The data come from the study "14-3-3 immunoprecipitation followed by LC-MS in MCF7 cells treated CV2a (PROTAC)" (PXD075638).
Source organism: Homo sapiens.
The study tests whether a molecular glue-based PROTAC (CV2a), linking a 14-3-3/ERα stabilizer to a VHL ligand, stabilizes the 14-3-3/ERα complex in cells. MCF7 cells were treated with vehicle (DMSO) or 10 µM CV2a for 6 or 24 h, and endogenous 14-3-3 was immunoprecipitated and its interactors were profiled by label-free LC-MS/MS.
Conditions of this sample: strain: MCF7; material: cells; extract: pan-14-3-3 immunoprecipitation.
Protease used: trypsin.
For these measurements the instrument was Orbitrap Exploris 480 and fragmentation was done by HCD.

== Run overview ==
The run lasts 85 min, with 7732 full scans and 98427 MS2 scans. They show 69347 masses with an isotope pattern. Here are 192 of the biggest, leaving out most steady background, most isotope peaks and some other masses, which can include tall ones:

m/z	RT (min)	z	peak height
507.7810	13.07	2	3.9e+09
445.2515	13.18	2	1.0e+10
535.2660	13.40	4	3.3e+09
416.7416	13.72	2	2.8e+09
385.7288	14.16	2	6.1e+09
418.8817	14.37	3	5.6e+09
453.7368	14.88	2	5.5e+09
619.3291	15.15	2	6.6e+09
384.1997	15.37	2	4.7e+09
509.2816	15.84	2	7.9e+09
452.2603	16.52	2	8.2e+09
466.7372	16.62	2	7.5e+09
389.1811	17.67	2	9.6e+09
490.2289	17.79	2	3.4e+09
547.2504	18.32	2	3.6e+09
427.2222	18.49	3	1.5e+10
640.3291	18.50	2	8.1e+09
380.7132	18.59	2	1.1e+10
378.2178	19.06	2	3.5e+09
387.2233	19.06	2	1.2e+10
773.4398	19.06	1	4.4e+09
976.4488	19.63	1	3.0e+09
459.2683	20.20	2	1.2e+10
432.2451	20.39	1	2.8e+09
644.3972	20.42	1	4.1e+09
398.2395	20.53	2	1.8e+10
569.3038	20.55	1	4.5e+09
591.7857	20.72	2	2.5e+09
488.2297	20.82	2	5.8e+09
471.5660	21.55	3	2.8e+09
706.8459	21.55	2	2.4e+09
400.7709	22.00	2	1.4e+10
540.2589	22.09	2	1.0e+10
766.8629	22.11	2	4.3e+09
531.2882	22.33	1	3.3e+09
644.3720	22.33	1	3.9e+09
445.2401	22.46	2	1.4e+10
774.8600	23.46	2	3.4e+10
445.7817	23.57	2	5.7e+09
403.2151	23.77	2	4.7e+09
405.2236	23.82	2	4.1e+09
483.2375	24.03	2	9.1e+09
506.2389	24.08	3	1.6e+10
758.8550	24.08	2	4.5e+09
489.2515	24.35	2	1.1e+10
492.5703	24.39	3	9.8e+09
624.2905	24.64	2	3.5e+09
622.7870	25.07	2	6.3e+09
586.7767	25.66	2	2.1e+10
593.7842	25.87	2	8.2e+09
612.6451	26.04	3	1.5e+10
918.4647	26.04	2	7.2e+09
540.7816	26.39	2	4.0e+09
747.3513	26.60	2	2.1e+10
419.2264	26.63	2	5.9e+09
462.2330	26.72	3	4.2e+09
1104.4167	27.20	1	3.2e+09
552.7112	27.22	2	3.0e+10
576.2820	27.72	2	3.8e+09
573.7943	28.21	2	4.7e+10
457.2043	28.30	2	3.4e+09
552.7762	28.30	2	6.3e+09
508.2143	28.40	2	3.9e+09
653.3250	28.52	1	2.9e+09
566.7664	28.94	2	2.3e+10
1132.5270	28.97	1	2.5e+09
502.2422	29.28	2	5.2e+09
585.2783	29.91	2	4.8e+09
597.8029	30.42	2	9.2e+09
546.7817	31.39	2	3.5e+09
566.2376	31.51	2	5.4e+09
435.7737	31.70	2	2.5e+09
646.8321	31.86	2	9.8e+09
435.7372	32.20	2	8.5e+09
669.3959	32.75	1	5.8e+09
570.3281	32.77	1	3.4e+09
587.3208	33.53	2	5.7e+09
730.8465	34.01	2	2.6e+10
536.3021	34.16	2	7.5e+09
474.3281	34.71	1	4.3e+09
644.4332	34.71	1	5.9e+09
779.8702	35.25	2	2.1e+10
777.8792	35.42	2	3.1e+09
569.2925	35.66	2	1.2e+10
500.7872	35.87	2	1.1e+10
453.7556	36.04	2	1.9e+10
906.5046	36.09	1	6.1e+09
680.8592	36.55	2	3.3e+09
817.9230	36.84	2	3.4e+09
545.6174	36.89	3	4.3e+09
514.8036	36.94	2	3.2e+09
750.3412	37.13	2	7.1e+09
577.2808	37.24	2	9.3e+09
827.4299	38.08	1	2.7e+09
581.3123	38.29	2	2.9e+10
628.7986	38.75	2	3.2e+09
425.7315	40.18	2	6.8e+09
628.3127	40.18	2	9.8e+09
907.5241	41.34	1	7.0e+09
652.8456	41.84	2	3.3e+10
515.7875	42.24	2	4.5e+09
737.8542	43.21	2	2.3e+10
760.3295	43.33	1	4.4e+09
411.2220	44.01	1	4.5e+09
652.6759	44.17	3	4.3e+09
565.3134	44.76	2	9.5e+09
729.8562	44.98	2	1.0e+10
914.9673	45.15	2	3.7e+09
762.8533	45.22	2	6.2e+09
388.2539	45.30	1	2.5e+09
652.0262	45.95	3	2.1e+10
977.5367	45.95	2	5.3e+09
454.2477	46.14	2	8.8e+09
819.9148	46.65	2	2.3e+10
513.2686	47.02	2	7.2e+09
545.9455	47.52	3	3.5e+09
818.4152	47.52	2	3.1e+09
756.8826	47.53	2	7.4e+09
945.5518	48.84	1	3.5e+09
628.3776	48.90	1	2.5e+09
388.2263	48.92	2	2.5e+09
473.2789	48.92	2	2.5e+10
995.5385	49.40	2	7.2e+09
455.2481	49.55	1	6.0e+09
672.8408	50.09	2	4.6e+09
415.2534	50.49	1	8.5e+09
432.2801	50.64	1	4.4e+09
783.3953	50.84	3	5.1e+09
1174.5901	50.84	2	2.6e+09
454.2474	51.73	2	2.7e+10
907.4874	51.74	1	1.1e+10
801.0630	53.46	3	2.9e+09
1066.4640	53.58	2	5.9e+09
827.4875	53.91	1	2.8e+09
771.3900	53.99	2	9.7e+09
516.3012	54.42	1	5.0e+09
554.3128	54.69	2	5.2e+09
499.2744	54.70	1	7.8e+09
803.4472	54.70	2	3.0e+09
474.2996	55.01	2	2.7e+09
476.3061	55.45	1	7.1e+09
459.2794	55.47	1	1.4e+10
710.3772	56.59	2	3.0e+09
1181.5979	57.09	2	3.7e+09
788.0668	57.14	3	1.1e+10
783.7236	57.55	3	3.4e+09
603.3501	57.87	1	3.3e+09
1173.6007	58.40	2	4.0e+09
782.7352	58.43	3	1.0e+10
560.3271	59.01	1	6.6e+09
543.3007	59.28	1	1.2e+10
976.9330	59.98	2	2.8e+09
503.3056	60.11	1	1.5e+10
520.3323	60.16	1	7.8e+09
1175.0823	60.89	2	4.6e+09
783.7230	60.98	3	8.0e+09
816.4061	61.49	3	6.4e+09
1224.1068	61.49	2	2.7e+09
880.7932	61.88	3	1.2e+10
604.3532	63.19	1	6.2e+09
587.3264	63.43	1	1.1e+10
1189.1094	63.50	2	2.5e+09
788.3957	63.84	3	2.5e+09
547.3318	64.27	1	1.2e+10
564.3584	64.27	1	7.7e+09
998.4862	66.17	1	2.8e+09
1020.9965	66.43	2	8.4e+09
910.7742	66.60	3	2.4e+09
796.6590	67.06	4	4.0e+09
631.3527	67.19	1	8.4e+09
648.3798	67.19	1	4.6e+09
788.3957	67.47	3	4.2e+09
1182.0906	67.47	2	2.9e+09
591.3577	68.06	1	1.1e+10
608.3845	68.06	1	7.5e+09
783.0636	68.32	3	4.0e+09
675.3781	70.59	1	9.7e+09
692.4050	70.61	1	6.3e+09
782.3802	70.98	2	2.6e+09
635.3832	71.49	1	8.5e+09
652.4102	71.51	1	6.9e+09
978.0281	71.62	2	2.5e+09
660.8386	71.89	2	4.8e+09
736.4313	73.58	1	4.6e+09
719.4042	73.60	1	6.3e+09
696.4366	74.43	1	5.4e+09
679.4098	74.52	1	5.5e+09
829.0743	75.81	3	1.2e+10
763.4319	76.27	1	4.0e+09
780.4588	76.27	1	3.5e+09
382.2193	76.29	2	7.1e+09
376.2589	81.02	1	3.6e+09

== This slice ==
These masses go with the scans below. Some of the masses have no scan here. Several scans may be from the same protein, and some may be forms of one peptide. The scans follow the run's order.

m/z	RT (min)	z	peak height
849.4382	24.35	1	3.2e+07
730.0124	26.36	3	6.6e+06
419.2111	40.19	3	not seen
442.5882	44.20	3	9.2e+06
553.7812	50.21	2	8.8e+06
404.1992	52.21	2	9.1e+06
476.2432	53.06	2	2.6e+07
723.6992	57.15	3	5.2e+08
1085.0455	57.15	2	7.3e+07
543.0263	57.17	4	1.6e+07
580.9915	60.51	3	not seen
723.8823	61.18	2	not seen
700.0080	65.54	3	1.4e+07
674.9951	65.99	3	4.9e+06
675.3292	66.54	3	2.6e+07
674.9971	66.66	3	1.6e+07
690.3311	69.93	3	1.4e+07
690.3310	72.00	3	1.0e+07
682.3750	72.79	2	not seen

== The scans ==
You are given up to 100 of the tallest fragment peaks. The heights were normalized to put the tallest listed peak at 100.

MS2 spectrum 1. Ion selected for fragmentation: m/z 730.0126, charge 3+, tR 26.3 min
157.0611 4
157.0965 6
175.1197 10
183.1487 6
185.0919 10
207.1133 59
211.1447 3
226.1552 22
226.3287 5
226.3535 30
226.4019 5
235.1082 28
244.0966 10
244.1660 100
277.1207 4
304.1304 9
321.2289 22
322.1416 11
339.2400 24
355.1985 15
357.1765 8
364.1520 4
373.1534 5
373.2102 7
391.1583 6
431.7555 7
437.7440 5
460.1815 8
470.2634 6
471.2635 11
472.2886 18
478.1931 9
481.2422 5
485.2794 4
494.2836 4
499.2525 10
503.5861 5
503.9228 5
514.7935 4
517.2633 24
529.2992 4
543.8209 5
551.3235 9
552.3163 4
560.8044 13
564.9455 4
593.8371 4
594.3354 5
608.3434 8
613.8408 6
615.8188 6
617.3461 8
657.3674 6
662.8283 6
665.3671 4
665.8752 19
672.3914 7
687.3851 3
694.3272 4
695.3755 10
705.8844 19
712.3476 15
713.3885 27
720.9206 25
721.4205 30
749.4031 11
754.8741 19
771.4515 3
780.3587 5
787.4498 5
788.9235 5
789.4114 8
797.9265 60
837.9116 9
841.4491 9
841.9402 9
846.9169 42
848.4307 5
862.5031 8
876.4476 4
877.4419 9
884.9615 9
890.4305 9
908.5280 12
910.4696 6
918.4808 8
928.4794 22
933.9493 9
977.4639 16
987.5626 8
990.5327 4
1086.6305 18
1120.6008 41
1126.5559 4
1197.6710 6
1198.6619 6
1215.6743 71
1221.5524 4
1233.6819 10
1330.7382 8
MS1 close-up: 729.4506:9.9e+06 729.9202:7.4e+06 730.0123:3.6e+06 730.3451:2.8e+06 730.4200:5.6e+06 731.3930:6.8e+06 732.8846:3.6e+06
What it could be:
- SFSSSPSPSPTPS[Phospho]PHRPSIR, probability 95%
Annotation: 175.1197 [y1], 207.1133 [a2], 235.1082 [b2], 304.1304 [b3-H2O], 322.1416 [b3], 391.1583 [b4-H2O], 431.7555 [y7++], 472.2886 [y4], 478.1931 [b5-H2O], 514.7935 [y9-H3PO4++], 613.8408 [y11-H3PO4++], 662.8283 [y11++], 705.8844 [y13-H3PO4++], 749.4031 [y14-H3PO4++], 754.8741 [y13++], 797.9265 [y15-H3PO4++], 837.9116 [y15-H2O++], 841.4491 [y16-H3PO4++], 846.9169 [y15++], 862.5031 [y7], 884.9615 [y17-H3PO4++], 890.4305 [y16++], 928.4794 [y18-H3PO4++], 933.9493 [y17++], 977.4639 [y18++], 1126.5559 [y9]

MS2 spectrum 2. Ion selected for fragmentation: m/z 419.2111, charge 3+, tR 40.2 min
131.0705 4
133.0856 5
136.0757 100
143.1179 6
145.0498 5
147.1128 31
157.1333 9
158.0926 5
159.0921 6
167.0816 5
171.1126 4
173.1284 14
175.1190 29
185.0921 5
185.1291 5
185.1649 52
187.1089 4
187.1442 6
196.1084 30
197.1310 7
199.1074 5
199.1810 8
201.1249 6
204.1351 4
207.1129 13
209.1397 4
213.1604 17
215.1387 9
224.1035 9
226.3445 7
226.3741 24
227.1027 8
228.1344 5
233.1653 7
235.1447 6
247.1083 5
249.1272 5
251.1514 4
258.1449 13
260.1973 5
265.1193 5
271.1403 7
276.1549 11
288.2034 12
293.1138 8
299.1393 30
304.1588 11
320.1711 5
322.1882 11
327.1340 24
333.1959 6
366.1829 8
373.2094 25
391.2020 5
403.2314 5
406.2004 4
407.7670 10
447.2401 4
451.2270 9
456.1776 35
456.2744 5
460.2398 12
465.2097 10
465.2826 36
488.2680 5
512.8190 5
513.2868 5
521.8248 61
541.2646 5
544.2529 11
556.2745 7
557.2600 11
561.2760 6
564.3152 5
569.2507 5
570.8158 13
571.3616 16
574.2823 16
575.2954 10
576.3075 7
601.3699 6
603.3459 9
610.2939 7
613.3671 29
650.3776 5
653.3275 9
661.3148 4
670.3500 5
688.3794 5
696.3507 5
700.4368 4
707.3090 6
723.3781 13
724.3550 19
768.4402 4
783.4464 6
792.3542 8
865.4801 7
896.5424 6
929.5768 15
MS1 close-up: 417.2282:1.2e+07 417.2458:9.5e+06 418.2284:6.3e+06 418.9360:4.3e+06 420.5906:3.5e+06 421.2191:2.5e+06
What it could be:
- YYEILNSPEK, probability 99%
Annotation: 136.0757 [immonium Y], 147.1128 [y1], 187.1089 [y3++], 258.1449 [y2-H2O], 276.1549 [y2], 299.1393 [a2], 327.1340 [b2], 373.2094 [y3], 406.2004 [int. YEI], 456.1776 [b3], 460.2398 [y4], 556.2745 [y5-H2O], 557.2600 [y5-NH3], 574.2823 [y5]

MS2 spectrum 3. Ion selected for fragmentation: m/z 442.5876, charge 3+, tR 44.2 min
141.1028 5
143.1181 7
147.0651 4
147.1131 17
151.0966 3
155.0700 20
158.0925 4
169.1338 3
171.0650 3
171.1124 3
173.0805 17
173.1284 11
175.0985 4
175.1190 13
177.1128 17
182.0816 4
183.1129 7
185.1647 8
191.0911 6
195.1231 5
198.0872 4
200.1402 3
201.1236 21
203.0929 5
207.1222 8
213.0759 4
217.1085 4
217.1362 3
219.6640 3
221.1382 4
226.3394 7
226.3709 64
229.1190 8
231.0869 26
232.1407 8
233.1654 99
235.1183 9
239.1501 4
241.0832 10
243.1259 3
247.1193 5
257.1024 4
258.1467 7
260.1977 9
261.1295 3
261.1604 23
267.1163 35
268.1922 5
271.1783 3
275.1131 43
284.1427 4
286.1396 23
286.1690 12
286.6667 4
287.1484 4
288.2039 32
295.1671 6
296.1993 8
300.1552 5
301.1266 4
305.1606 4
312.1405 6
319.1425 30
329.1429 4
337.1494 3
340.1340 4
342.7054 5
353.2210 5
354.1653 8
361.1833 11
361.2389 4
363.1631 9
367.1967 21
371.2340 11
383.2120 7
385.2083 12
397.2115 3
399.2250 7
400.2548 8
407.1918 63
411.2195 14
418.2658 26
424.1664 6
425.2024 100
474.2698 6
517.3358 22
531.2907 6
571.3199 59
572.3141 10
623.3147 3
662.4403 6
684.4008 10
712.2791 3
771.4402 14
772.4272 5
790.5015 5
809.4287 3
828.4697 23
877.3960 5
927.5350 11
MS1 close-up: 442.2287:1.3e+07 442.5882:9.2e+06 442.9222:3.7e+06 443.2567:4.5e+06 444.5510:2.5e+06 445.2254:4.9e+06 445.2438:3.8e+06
What it could be:
- TVPLSGSILPVWG, probability 85%
Annotation: 173.1284 [a2], 183.1129 [b2-H2O], 201.1236 [b2], 361.1833 [y3], 571.3199 [y5], 684.4008 [y6], 771.4402 [y7], 828.4697 [y8]

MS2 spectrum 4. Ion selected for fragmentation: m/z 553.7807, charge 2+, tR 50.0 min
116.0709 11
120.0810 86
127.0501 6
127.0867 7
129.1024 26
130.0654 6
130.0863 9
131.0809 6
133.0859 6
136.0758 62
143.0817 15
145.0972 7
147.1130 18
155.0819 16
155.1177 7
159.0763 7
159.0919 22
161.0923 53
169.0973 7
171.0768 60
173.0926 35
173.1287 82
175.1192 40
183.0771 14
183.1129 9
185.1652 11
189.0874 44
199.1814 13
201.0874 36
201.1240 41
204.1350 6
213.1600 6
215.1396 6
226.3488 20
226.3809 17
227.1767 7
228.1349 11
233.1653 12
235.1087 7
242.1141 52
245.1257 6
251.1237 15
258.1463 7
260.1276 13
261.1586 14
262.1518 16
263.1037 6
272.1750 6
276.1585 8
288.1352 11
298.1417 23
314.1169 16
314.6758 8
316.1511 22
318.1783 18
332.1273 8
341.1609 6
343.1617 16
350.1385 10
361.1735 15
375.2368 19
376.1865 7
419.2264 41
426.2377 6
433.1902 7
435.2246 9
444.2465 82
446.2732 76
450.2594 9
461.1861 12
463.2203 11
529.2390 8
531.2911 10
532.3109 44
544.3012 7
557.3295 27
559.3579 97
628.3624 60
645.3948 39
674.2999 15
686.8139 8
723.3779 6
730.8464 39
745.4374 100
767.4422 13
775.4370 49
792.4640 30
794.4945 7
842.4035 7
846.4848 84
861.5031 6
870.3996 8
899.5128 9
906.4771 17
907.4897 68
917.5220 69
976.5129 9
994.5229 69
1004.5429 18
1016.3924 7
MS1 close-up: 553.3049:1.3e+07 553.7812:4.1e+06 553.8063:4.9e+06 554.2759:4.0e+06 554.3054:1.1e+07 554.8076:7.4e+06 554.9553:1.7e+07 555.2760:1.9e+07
What it could be:
- EAMFALPAEK, probability 99%
Annotation: 120.0810 [immonium F], 129.1024 [y1-H2O], 130.0863 [y1-NH3], 147.1130 [y1], 173.0926 [a2], 183.0771 [b2-H2O], 201.0874 [b2], 258.1463 [y2-H2O], 276.1585 [y2], 298.1417 [int. PAE], 314.1169 [b3-H2O], 332.1273 [b3], 426.2377 [y4-H2O], 444.2465 [y4], 461.1861 [b4-H2O], 557.3295 [y5], 628.3624 [y6], 775.4370 [y7], 906.4771 [y8]
Probably mixed in: LSDFLITGGGK (2+, m/z 554.31): 201.1240 [b2], 204.1350 [y2], 261.1586 [y3], 316.1511 [b3], 318.1783 [y4], 419.2264 [y5], 463.2203 [b4], 532.3109 [y6], 645.3948 [y7], 792.4640 [y8], 907.4897 [y9], 994.5229 [y10]

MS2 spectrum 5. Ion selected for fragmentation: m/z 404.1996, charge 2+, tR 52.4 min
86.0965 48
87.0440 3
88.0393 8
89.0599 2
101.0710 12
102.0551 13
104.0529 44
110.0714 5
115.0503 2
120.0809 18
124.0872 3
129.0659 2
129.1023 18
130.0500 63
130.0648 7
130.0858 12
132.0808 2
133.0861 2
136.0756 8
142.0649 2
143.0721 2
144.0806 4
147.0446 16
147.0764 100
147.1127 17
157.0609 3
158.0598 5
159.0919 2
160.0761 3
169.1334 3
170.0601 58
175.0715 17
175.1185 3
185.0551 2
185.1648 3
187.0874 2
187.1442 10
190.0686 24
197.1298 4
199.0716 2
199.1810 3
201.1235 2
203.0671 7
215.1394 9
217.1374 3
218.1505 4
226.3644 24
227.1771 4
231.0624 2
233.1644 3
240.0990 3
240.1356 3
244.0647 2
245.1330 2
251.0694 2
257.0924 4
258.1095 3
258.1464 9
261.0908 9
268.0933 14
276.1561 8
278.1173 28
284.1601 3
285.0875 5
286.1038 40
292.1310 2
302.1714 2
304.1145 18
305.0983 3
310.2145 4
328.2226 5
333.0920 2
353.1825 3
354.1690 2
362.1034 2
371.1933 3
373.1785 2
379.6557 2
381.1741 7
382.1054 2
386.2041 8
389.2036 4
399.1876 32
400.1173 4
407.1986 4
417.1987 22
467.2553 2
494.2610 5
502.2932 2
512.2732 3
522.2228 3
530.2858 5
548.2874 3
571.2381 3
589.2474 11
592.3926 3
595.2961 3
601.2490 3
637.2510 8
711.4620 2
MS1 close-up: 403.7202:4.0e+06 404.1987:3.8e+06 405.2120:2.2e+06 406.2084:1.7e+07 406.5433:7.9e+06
What it could be:
- DSTLIMQ, probability 95%
Annotation: 86.0965 [immonium L/I], 88.0393 [a1], 101.0710 [immonium Q], 104.0529 [immonium M], 129.0659 [y1-H2O], 130.0500 [y1-NH3], 147.0764 [y1], 175.0715 [a2], 185.0551 [b2-H2O], 187.1442 [int. TL-CO], 197.1298 [int. TL-H2O], 199.1810 [int. LI-CO], 203.0671 [b2], 215.1394 [int. TL], 217.1374 [int. IM-CO], 227.1771 [int. LI], 245.1330 [int. IM], 261.0908 [y2-NH3], 278.1173 [y2], 284.1601 [int. STL-H2O], 286.1038 [b3-H2O], 302.1714 [int. STL], 304.1145 [b3], 310.2145 [int. TLI-H2O], 328.2226 [int. TLI], 389.2036 [a4], 399.1876 [b4-H2O], 417.1987 [b4], 512.2732 [b5-H2O], 530.2858 [b5]

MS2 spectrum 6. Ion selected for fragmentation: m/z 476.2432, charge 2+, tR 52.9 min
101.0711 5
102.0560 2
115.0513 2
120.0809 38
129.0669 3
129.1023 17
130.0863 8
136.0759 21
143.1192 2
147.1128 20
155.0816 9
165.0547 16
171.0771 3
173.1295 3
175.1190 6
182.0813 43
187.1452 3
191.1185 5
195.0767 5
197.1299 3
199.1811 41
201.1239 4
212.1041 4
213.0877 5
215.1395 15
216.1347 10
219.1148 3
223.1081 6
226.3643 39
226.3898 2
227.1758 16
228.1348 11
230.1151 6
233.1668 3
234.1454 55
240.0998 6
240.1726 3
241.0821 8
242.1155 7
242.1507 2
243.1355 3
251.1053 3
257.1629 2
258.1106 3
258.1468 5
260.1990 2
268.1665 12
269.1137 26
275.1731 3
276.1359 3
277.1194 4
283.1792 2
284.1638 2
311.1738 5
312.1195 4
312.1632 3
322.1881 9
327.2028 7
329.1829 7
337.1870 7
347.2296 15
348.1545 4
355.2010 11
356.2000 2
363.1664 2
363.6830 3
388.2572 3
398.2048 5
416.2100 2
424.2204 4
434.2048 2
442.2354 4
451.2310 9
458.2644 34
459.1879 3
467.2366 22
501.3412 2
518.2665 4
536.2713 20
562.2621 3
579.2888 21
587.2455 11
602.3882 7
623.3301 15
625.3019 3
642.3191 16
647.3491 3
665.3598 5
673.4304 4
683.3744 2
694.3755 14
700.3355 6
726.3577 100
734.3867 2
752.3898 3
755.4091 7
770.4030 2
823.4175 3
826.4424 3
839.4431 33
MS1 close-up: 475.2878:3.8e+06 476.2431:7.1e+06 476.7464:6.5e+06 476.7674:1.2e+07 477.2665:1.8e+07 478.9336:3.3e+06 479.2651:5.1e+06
What it could be:
- QEAFEISK, probability 99%
Annotation: 101.0711 [a1], 102.0560 [immonium E], 120.0809 [immonium F], 129.1023 [y1-H2O], 130.0863 [y1-NH3], 147.1128 [y1], 216.1347 [y2-H2O], 230.1151 [a2], 234.1454 [y2], 240.0998 [b2-H2O], 241.0821 [b2-NH3], 258.1106 [b2], 312.1195 [b3-NH3], 347.2296 [y3], 348.1545 [int. EAF], 458.2644 [y4-H2O], 459.1879 [b4-NH3], 467.2366 [parent-H2O++], 587.2455 [b5-H2O], 623.3301 [y5], 694.3755 [y6], 700.3355 [b6-H2O], 823.4175 [y7]

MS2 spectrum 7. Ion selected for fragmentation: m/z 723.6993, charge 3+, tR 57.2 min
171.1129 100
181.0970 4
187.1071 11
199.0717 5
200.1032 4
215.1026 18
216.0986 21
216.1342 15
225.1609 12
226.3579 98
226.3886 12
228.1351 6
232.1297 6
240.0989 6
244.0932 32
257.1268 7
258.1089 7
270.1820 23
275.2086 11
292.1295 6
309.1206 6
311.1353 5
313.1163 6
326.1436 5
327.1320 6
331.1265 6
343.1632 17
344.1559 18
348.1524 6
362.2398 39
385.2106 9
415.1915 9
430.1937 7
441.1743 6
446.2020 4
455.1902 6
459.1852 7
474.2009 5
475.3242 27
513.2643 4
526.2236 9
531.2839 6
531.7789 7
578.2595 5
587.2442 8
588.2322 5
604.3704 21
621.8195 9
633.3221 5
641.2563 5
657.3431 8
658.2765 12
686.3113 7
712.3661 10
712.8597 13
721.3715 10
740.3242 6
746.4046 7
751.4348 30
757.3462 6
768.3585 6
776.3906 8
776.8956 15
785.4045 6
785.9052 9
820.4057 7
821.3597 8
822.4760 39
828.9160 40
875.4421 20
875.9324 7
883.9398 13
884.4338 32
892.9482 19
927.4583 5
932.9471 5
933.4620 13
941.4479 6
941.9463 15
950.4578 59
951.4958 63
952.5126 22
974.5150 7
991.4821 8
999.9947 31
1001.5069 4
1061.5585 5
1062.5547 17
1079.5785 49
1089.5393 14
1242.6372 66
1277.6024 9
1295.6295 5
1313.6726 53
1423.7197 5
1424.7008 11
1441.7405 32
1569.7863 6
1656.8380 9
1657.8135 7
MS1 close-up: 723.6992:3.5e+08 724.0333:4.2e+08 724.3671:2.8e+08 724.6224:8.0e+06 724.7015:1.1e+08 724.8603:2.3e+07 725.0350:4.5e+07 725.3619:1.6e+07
What it could be:
- GIVDQSQQAYQEAFEISKK, probability 99%
Annotation: 171.1129 [b2], 187.1071 [int. VD-CO], 200.1032 [int. QA], 215.1026 [int. VD], 216.0986 [int. QS], 216.1342 [int. SK], 240.0989 [int. QE-H2O], 244.0932 [int. DQ], 257.1268 [int. QQ], 258.1089 [int. QE], 270.1820 [b3], 275.2086 [y2], 292.1295 [int. YQ], 313.1163 [int. DQS-H2O], 331.1265 [int. DQS], 343.1632 [int. VDQ], 344.1559 [int. QSQ], 362.2398 [y3], 385.2106 [b4], 415.1915 [int. SQQA], 430.1937 [int. VDQS], 459.1852 [int. DQSQ], 475.3242 [y4], 513.2643 [b5], 531.2839 [y9-H2O++], 531.7789 [y9-NH3++], 604.3704 [y5], 621.8195 [y10++], 657.3431 [y11++], 712.3661 [y12-H2O++], 712.8597 [y12-NH3++], 721.3715 [y12++], 751.4348 [y6], 776.3906 [y13-H2O++], 776.8956 [y13-NH3++], 785.4045 [y13++], 785.9052 [y13++ iso1], 820.4057 [y14-NH3++], 822.4760 [y7], 828.9160 [y14++], 883.9398 [y15-H2O++], 884.4338 [y15-NH3++], 892.9482 [y15++], 927.4583 [b9], 941.4479 [y16-H2O++], 941.9463 [y16-NH3++], 950.4578 [y16++], 991.4821 [y17-NH3++], 999.9947 [y17++], 1061.5585 [y9-H2O], 1062.5547 [y9-NH3], 1079.5785 [y9], 1242.6372 [y10], 1313.6726 [y11], 1423.7197 [y12-H2O], 1424.7008 [y12-NH3], 1441.7405 [y12], 1569.7863 [y13], 1656.8380 [y14]
Probably mixed in: VAGMDVELTVEER (2+, m/z 724.36): 228.1351 [b3], 474.2009 [b5], 633.3221 [y5], 746.4046 [y6], 974.5150 [y8], 1089.5393 [y9], 1277.6024 [y11]

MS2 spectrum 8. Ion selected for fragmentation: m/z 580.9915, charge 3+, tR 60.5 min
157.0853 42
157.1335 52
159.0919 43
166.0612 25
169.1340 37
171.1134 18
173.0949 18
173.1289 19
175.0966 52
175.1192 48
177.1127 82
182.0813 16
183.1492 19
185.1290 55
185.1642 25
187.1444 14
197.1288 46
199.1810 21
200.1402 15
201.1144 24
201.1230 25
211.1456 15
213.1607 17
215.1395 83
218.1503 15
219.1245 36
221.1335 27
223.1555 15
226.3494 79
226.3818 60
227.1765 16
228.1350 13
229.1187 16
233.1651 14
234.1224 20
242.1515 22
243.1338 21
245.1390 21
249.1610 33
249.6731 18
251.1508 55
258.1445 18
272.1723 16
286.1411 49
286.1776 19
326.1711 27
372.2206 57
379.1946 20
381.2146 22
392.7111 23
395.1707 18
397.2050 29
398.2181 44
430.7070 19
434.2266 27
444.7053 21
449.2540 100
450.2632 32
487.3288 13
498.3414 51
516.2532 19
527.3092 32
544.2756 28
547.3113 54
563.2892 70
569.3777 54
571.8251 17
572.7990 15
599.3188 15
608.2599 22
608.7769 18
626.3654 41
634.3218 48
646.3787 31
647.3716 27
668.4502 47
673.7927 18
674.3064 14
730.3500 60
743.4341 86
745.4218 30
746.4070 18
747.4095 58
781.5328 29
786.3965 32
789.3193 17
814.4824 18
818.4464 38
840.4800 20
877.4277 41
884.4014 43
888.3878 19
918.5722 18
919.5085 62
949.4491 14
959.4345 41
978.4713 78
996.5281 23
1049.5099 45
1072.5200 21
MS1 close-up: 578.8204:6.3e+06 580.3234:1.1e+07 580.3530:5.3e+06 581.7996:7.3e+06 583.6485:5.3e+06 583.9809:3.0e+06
What it could be:
- C[Carbamidomethyl]YLHTNVALVAPLLR isolated at M+1, probability 75%
Annotation: 175.1192 [y1], 249.6731 [y4++], 395.1707 [b6++], 444.7053 [b7++], 498.3414 [y4], 569.3777 [y5], 668.4502 [y6], 781.5328 [y7], 789.3193 [b6], 888.3878 [b7], 959.4345 [b8], 1072.5200 [b9]

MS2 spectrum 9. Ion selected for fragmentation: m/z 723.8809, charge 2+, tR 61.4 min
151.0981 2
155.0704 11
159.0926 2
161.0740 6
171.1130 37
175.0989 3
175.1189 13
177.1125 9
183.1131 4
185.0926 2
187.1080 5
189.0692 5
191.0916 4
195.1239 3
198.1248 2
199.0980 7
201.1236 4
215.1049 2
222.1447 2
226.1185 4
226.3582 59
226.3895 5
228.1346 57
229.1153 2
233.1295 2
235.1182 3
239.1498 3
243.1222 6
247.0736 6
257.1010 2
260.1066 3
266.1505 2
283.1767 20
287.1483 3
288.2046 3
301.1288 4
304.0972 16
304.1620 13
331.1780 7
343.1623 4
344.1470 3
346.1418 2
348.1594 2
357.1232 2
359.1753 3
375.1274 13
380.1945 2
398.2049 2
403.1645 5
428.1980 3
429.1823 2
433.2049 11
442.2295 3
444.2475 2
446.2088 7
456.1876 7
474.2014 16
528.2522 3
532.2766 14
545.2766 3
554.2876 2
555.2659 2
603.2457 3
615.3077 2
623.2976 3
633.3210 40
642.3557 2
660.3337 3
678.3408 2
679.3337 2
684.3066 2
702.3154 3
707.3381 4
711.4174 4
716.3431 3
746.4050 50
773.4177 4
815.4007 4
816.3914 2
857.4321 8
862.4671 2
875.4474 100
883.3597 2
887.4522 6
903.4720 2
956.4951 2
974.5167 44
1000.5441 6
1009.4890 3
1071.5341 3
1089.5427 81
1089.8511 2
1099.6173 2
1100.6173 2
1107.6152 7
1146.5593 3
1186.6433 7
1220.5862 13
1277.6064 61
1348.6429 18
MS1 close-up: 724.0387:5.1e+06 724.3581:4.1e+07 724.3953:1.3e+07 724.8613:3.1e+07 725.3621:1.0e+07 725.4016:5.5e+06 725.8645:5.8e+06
What it could be:
- YPSVLNLNEELR, probability 90%
Annotation: 175.1189 [y1], 233.1295 [a2], 288.2046 [y2], 348.1594 [b3], 642.3557 [y11++], 660.3337 [y5], 773.4177 [y6], 887.4522 [y7], 1000.5441 [y8], 1099.6173 [y9], 1100.6173 [y9 iso1], 1186.6433 [y10]
Probably mixed in: VAGMDVELTVEER (2+, m/z 724.36): 171.1130 [b2], 228.1346 [b3], 304.1620 [y2], 359.1753 [b4], 433.2049 [y3], 474.2014 [b5], 532.2766 [y4], 633.3210 [y5], 702.3154 [b7], 746.4050 [y6], 815.4007 [b8], 875.4474 [y7], 974.5167 [y8], 1089.5427 [y9], 1220.5862 [y10], 1277.6064 [y11], 1348.6429 [y12]

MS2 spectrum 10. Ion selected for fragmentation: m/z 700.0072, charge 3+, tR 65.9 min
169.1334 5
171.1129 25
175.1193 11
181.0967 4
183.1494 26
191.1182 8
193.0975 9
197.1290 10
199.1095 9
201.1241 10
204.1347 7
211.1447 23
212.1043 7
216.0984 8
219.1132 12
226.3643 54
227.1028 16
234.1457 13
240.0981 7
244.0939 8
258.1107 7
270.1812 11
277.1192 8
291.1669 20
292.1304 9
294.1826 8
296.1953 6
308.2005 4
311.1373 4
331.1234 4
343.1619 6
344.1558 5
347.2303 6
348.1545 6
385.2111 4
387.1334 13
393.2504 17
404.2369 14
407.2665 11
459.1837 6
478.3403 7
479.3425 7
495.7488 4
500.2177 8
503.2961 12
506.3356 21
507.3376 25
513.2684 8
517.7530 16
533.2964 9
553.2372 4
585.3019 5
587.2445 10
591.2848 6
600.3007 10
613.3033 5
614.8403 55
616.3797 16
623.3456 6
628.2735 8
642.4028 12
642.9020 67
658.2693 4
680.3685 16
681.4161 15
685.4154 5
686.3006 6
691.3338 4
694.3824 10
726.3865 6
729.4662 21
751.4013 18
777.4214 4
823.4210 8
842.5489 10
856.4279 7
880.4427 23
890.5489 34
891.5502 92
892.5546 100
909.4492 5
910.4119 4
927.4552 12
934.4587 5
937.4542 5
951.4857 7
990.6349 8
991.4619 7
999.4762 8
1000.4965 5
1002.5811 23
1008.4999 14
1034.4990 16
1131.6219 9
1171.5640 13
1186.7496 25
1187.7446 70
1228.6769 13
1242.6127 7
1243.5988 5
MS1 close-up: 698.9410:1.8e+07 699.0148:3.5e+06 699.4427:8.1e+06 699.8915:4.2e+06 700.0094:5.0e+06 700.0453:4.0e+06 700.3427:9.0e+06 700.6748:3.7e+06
Against scan 7, the neutral mass is about 71.08 Da lighter. The peaks in common include scan 7's b2, b3, b4, b5 and b9. Shifted by that mass: that scan's y5 to 533.2964 (y4 here), y6 to 680.3685 (y5 here), y7 to 751.4013 (y6 here), y9 to 1008.4999 (y8 here), y10 to 1171.5640 (y9 here).
What it could be:
- GIVDQSQQAYQEAFE[Carbamidomethyl]ISK, probability 55%
- GIVDQSQQAYQEAFEISK[Carbamidomethyl], probability 20%
The fragments leave the site open.
Annotation for the first candidate: 171.1129 [b2], 234.1457 [y2], 270.1812 [b3], 347.2303 [y3], 385.2111 [b4], 495.7488 [y8-H2O++], 513.2684 [b5], 533.2964 [y4], 600.3007 [b6], 680.3685 [y5], 751.4013 [y6], 856.4279 [b8], 880.4427 [y7], 909.4492 [b9-H2O], 927.4552 [b9], 991.4619 [y8-NH3], 1008.4999 [y8], 1171.5640 [y9], 1242.6127 [y10]

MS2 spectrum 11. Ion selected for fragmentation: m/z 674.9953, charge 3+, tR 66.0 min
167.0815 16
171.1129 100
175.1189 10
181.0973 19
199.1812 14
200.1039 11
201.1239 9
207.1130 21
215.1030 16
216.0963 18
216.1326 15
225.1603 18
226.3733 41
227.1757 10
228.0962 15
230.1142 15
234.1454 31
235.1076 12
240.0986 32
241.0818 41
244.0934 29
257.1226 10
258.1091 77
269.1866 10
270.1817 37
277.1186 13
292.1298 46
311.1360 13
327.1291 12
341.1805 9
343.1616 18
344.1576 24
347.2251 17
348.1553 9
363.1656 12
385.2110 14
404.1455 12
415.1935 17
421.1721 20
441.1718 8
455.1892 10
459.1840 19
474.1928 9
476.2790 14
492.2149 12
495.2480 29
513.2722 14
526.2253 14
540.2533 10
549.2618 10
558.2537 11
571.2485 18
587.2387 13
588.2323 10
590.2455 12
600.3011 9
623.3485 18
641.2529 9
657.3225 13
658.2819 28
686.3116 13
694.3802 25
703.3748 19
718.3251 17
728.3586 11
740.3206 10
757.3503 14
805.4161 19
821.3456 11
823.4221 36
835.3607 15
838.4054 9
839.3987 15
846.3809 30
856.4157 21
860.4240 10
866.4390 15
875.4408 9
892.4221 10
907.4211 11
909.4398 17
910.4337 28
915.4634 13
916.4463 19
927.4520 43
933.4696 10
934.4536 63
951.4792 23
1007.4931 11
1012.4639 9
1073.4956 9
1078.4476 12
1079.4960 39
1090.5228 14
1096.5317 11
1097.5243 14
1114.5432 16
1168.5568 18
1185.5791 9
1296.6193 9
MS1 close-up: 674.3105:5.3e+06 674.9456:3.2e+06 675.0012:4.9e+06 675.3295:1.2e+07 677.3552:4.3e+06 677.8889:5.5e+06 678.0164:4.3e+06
What it could be:
- GIVDQS[Dehydrated]QQAYQEAFEISK, probability 40%
Annotation: 171.1129 [b2], 216.1326 [y2-H2O], 234.1454 [y2], 270.1817 [b3], 343.1616 [int. VDQ], 347.2251 [y3], 348.1553 [int. EAF], 363.1656 [int. QAY], 385.2110 [b4], 421.1721 [int. YQE], 441.1718 [int. DQS[Dehydrated]Q], 513.2722 [b5], 549.2618 [y9-NH3++], 657.3225 [y11++], 694.3802 [y6], 805.4161 [y7-H2O], 823.4221 [y7], 838.4054 [b8], 892.4221 [b9-NH3], 909.4398 [b9], 933.4696 [y8-H2O], 934.4536 [y8-NH3], 951.4792 [y8], 1096.5317 [y9-H2O], 1097.5243 [y9-NH3], 1114.5432 [y9], 1168.5568 [y10-NH3], 1185.5791 [y10], 1296.6193 [y11-NH3]

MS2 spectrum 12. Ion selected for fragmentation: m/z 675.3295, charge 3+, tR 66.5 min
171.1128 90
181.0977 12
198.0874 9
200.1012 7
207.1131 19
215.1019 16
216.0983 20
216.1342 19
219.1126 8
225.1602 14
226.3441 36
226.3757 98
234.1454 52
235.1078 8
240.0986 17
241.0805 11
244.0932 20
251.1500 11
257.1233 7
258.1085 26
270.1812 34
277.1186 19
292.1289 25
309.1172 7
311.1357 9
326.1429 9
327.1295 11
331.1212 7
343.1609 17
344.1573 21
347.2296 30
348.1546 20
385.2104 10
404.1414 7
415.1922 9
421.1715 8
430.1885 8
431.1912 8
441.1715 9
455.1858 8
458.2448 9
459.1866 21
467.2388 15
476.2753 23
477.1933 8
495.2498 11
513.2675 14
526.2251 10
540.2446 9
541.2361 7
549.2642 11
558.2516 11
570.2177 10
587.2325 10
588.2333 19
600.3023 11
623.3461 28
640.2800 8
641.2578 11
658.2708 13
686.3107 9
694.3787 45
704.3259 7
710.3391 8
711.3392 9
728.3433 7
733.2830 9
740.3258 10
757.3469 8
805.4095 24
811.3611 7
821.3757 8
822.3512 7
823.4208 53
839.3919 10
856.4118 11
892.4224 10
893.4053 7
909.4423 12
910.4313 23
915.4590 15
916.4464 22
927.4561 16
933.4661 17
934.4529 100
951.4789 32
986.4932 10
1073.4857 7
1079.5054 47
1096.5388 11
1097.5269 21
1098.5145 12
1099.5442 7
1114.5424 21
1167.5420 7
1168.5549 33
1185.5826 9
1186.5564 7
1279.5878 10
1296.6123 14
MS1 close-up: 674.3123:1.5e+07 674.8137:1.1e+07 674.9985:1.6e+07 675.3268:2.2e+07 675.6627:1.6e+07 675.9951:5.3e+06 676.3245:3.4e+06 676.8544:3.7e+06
Against scan 7, the neutral mass is about 145.11 Da lighter. Shared peaks include scan 7's b2, b3, b4 and b5. Moved by the same mass: scan 7's y12 to 1296.6123 (y11 here).
What it could be:
- GIVDQSQQ[Ammonia-loss]AYQEAFEISK, probability 60%
- GIVDQSQ[Ammonia-loss]QAYQEAFEISK, probability 10%
The fragments leave the site open.
Annotation for the first candidate: 171.1128 [b2], 198.0874 [int. QS-H2O], 207.1131 [int. AY-CO], 215.1019 [int. VD], 216.0983 [int. QS], 216.1342 [y2-H2O], 219.1126 [int. AF], 234.1454 [y2], 235.1078 [int. AY], 240.0986 [int. QQ[Ammonia-loss]], 244.0932 [int. DQ], 258.1085 [int. QE], 270.1812 [b3], 277.1186 [int. FE], 292.1289 [int. YQ], 309.1172 [int. SQQ[Ammonia-loss]-H2O], 311.1357 [int. QQ[Ammonia-loss]A], 327.1295 [int. SQQ[Ammonia-loss]], 343.1609 [int. VDQ], 344.1573 [int. QSQ], 347.2296 [y3], 348.1546 [int. EAF], 385.2104 [b4], 421.1715 [int. YQE], 455.1858 [int. QSQQ[Ammonia-loss]], 459.1866 [int. DQSQ], 467.2388 [y8-H2O++], 476.2753 [y4], 513.2675 [b5], 549.2642 [y9-NH3++], 600.3023 [b6], 623.3461 [y5], 694.3787 [y6], 704.3259 [y12-NH3++], 711.3392 [b7-NH3], 805.4095 [y7-H2O], 821.3757 [b8-H2O], 823.4208 [y7], 839.3919 [b8], 892.4224 [b9-H2O], 893.4053 [b9-NH3], 910.4313 [b9], 933.4661 [y8-H2O], 934.4529 [y8-NH3], 951.4789 [y8], 1073.4857 [b10], 1096.5388 [y9-H2O], 1097.5269 [y9-NH3], 1114.5424 [y9], 1168.5549 [y10-NH3], 1185.5826 [y10], 1279.5878 [y11-NH3], 1296.6123 [y11]

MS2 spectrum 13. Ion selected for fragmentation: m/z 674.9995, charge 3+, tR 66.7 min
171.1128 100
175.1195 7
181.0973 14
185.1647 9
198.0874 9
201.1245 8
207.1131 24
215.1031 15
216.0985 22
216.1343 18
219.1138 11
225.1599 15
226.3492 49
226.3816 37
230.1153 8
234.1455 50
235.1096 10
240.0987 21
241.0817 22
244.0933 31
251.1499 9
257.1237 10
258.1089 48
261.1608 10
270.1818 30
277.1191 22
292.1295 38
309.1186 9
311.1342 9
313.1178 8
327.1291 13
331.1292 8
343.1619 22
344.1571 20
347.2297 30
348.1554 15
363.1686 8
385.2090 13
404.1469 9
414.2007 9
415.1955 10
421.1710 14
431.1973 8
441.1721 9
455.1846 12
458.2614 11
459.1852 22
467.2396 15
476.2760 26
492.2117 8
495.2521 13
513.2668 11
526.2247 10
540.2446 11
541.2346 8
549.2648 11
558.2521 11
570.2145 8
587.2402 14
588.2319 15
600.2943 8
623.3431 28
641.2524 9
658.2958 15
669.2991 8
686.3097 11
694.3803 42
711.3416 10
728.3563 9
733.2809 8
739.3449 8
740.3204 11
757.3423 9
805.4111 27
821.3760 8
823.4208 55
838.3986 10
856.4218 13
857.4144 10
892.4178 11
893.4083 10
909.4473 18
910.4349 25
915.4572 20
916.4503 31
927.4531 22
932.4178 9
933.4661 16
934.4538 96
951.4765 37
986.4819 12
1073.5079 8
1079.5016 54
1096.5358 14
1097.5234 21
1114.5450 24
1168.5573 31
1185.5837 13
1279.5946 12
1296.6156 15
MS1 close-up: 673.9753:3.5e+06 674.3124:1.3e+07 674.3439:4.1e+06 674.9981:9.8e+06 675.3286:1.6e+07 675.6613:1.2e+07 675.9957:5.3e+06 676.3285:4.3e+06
What it could be: unassigned

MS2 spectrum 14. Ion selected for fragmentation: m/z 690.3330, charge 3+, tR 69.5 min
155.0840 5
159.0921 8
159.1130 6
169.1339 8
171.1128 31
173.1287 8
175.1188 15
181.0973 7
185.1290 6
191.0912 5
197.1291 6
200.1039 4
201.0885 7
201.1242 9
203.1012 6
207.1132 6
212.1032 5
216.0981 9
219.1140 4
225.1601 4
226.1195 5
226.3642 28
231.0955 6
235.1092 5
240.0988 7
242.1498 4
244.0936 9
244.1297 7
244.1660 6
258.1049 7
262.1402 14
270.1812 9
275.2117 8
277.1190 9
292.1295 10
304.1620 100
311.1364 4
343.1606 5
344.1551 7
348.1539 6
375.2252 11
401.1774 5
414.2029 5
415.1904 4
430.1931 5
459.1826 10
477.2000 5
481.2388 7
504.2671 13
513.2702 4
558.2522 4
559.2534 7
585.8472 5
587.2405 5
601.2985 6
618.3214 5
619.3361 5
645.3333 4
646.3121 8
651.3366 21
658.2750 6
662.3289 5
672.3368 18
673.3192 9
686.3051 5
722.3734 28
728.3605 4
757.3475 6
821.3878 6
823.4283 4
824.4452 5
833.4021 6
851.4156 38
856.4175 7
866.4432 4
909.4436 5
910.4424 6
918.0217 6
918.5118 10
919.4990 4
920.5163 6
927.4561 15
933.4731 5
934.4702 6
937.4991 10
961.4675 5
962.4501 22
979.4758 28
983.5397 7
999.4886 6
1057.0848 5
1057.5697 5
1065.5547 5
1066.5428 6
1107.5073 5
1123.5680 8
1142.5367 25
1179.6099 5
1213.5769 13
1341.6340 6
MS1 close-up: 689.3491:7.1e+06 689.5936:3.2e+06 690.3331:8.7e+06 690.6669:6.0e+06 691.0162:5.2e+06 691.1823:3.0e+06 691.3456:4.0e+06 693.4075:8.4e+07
Compared with scan 7, this peptide measures about 100.10 Da lighter. Shared peaks include that scan's b2, b3, b5 and b9. Shifted by that mass: that scan's y3 to 262.1402 (y2 here), y4 to 375.2252 (y3 here), y5 to 504.2671 (y4 here), y6 to 651.3366 (y5 here), y7 to 722.3734 (y6 here).
What it could be:
- GIVDQSQQAYQEAFEIS[Formyl]K, probability 90%
Annotation: 171.1128 [b2], 244.1297 [y2-H2O], 262.1402 [y2], 270.1812 [b3], 343.1606 [int. VDQ], 344.1551 [int. QSQ], 348.1539 [int. EAF], 375.2252 [y3], 430.1931 [int. VDQS], 459.1826 [int. DQSQ], 477.2000 [int. EAFE], 481.2388 [y8-H2O++], 504.2671 [y4], 513.2702 [b5], 651.3366 [y5], 722.3734 [y6], 728.3605 [b7], 833.4021 [y7-H2O], 851.4156 [y7], 856.4175 [b8], 909.4436 [b9-H2O], 927.4561 [b9], 961.4675 [y8-H2O], 962.4501 [y8-NH3], 979.4758 [y8], 1142.5367 [y9], 1213.5769 [y10], 1341.6340 [y11]

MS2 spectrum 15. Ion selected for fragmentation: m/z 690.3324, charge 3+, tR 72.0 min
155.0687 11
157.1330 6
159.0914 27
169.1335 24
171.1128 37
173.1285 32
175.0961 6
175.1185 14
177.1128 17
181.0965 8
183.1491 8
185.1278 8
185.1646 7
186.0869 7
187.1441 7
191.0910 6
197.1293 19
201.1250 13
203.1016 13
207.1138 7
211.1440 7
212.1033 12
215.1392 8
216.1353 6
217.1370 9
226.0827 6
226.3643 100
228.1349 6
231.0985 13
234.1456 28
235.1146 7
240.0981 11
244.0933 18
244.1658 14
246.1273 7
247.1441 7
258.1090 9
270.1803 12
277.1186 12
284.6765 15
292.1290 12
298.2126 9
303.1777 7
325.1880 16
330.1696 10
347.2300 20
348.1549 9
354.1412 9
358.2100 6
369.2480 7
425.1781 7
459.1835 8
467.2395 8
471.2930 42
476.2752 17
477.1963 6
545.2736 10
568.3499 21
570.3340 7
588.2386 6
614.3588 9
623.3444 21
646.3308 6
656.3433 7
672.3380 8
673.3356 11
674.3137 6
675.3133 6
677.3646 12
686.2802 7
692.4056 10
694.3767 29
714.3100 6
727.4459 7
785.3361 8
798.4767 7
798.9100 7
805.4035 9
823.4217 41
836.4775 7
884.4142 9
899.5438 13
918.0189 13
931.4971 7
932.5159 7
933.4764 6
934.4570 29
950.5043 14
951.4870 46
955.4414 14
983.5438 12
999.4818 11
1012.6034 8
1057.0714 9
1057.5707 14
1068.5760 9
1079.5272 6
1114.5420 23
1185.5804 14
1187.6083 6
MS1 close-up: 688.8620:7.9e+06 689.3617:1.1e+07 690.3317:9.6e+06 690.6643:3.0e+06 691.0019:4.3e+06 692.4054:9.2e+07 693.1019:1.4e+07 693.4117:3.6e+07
Relative to scan 6, this peptide measures about 1117.50 Da heavier. The peaks in common include that scan's y2, y3, y5, y6 and y7.
What it could be:
- GIVDQS[Formyl]QQAYQEAFEISK, probability 80%
Annotation: 171.1128 [b2], 216.1353 [y2-H2O], 234.1456 [y2], 270.1803 [b3], 330.1696 [int. EIS], 347.2300 [y3], 348.1549 [int. EAF], 467.2395 [y8-H2O++], 476.2752 [y4], 477.1963 [int. EAFE], 623.3444 [y5], 694.3767 [y6], 805.4035 [y7-H2O], 823.4217 [y7], 884.4142 [b8], 933.4764 [y8-H2O], 934.4570 [y8-NH3], 951.4870 [y8], 955.4414 [b9], 1114.5420 [y9], 1185.5804 [y10]

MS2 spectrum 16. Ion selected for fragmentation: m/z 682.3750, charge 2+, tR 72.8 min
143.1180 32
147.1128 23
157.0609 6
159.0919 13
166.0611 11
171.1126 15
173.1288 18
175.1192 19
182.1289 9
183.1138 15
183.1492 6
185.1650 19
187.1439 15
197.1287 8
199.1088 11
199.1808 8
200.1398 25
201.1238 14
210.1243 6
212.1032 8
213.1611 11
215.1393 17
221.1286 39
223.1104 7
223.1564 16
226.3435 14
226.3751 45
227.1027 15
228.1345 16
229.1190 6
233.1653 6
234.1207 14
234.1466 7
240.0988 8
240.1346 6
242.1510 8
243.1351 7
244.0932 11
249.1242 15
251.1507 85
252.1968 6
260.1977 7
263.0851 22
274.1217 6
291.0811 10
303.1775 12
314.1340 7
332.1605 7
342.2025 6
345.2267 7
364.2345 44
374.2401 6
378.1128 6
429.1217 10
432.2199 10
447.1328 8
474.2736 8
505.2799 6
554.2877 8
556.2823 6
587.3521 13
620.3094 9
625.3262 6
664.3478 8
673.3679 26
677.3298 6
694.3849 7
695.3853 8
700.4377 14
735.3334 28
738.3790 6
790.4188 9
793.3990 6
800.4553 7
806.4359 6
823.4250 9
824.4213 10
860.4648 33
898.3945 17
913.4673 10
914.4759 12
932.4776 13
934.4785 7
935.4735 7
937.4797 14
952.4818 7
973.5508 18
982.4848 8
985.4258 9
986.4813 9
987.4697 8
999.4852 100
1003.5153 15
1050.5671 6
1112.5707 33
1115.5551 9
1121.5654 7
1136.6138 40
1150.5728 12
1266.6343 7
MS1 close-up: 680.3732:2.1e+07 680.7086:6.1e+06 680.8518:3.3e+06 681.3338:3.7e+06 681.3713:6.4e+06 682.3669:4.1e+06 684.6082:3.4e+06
What it could be:
- QVYLC[Carbamidomethyl]LLEIGR, probability 99%
Annotation: 175.1192 [y1], 200.1398 [a2], 210.1243 [b2-H2O], 228.1345 [b2], 345.2267 [y3], 587.3521 [y5], 673.3679 [parent-H2O++], 700.4377 [y6], 860.4648 [y7], 973.5508 [y8], 1136.6138 [y9]

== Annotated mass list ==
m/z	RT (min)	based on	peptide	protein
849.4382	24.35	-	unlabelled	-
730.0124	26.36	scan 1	SFSSSPSPSPTPS[Phospho]PHRPSIR	ZC3H18
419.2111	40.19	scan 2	YYEILNSPEK	YWHAZ (or a close relative)
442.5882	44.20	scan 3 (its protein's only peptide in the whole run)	TVPLSGSILPVWG	ING4 (rests on one peptide)
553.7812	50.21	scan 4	EAMFALPAEK	DAAM1
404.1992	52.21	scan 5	DSTLIMQ	YWHAZ (or a close relative)
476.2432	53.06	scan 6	QEAFEISK	YWHAZ (or a close relative)
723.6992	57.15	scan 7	GIVDQSQQAYQEAFEISKK	YWHAZ
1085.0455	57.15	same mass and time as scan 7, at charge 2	GIVDQSQQAYQEAFEISKK	YWHAZ
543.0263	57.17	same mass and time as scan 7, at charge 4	GIVDQSQQAYQEAFEISKK	YWHAZ
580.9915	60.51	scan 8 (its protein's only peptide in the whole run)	C[Carbamidomethyl]YLHTNVALVAPLLR isolated at M+1 (uncertain)	VPS39, if the peptide is right (rests on one peptide)
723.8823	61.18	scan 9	YPSVLNLNEELR	DAAM1
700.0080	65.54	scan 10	GIVDQSQQAYQEAFE[Carbamidomethyl]ISK (uncertain)	YWHAZ, if the peptide is right
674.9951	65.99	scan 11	GIVDQS[Dehydrated]QQAYQEAFEISK (only a guess)	YWHAZ, if the peptide is right
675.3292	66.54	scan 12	GIVDQSQQ[Ammonia-loss]AYQEAFEISK (uncertain)	YWHAZ, if the peptide is right
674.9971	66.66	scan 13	unlabelled	-
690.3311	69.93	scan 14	GIVDQSQQAYQEAFEIS[Formyl]K	YWHAZ
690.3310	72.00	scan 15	GIVDQS[Formyl]QQAYQEAFEISK (uncertain)	YWHAZ, if the peptide is right
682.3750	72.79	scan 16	QVYLC[Carbamidomethyl]LLEIGR	GAS2L3

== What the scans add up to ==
- Scans 2, 5, 6, 7 and 14: 5 peptides of 14-3-3 protein zeta/delta (YWHAZ, P63104). These scans cover residues 140-158, 178-187 and 213-219 of its 245 residues. 3 of the peptides could also come from a close relative. Scans 10, 11, 12 and 15 may belong here too.
- Scans 4 and 9: 2 peptides of Disheveled-associated activator of morphogenesis 1 (DAAM1, Q9Y4D1). These scans cover residues 72-81 and 868-879 of its 1078 residues.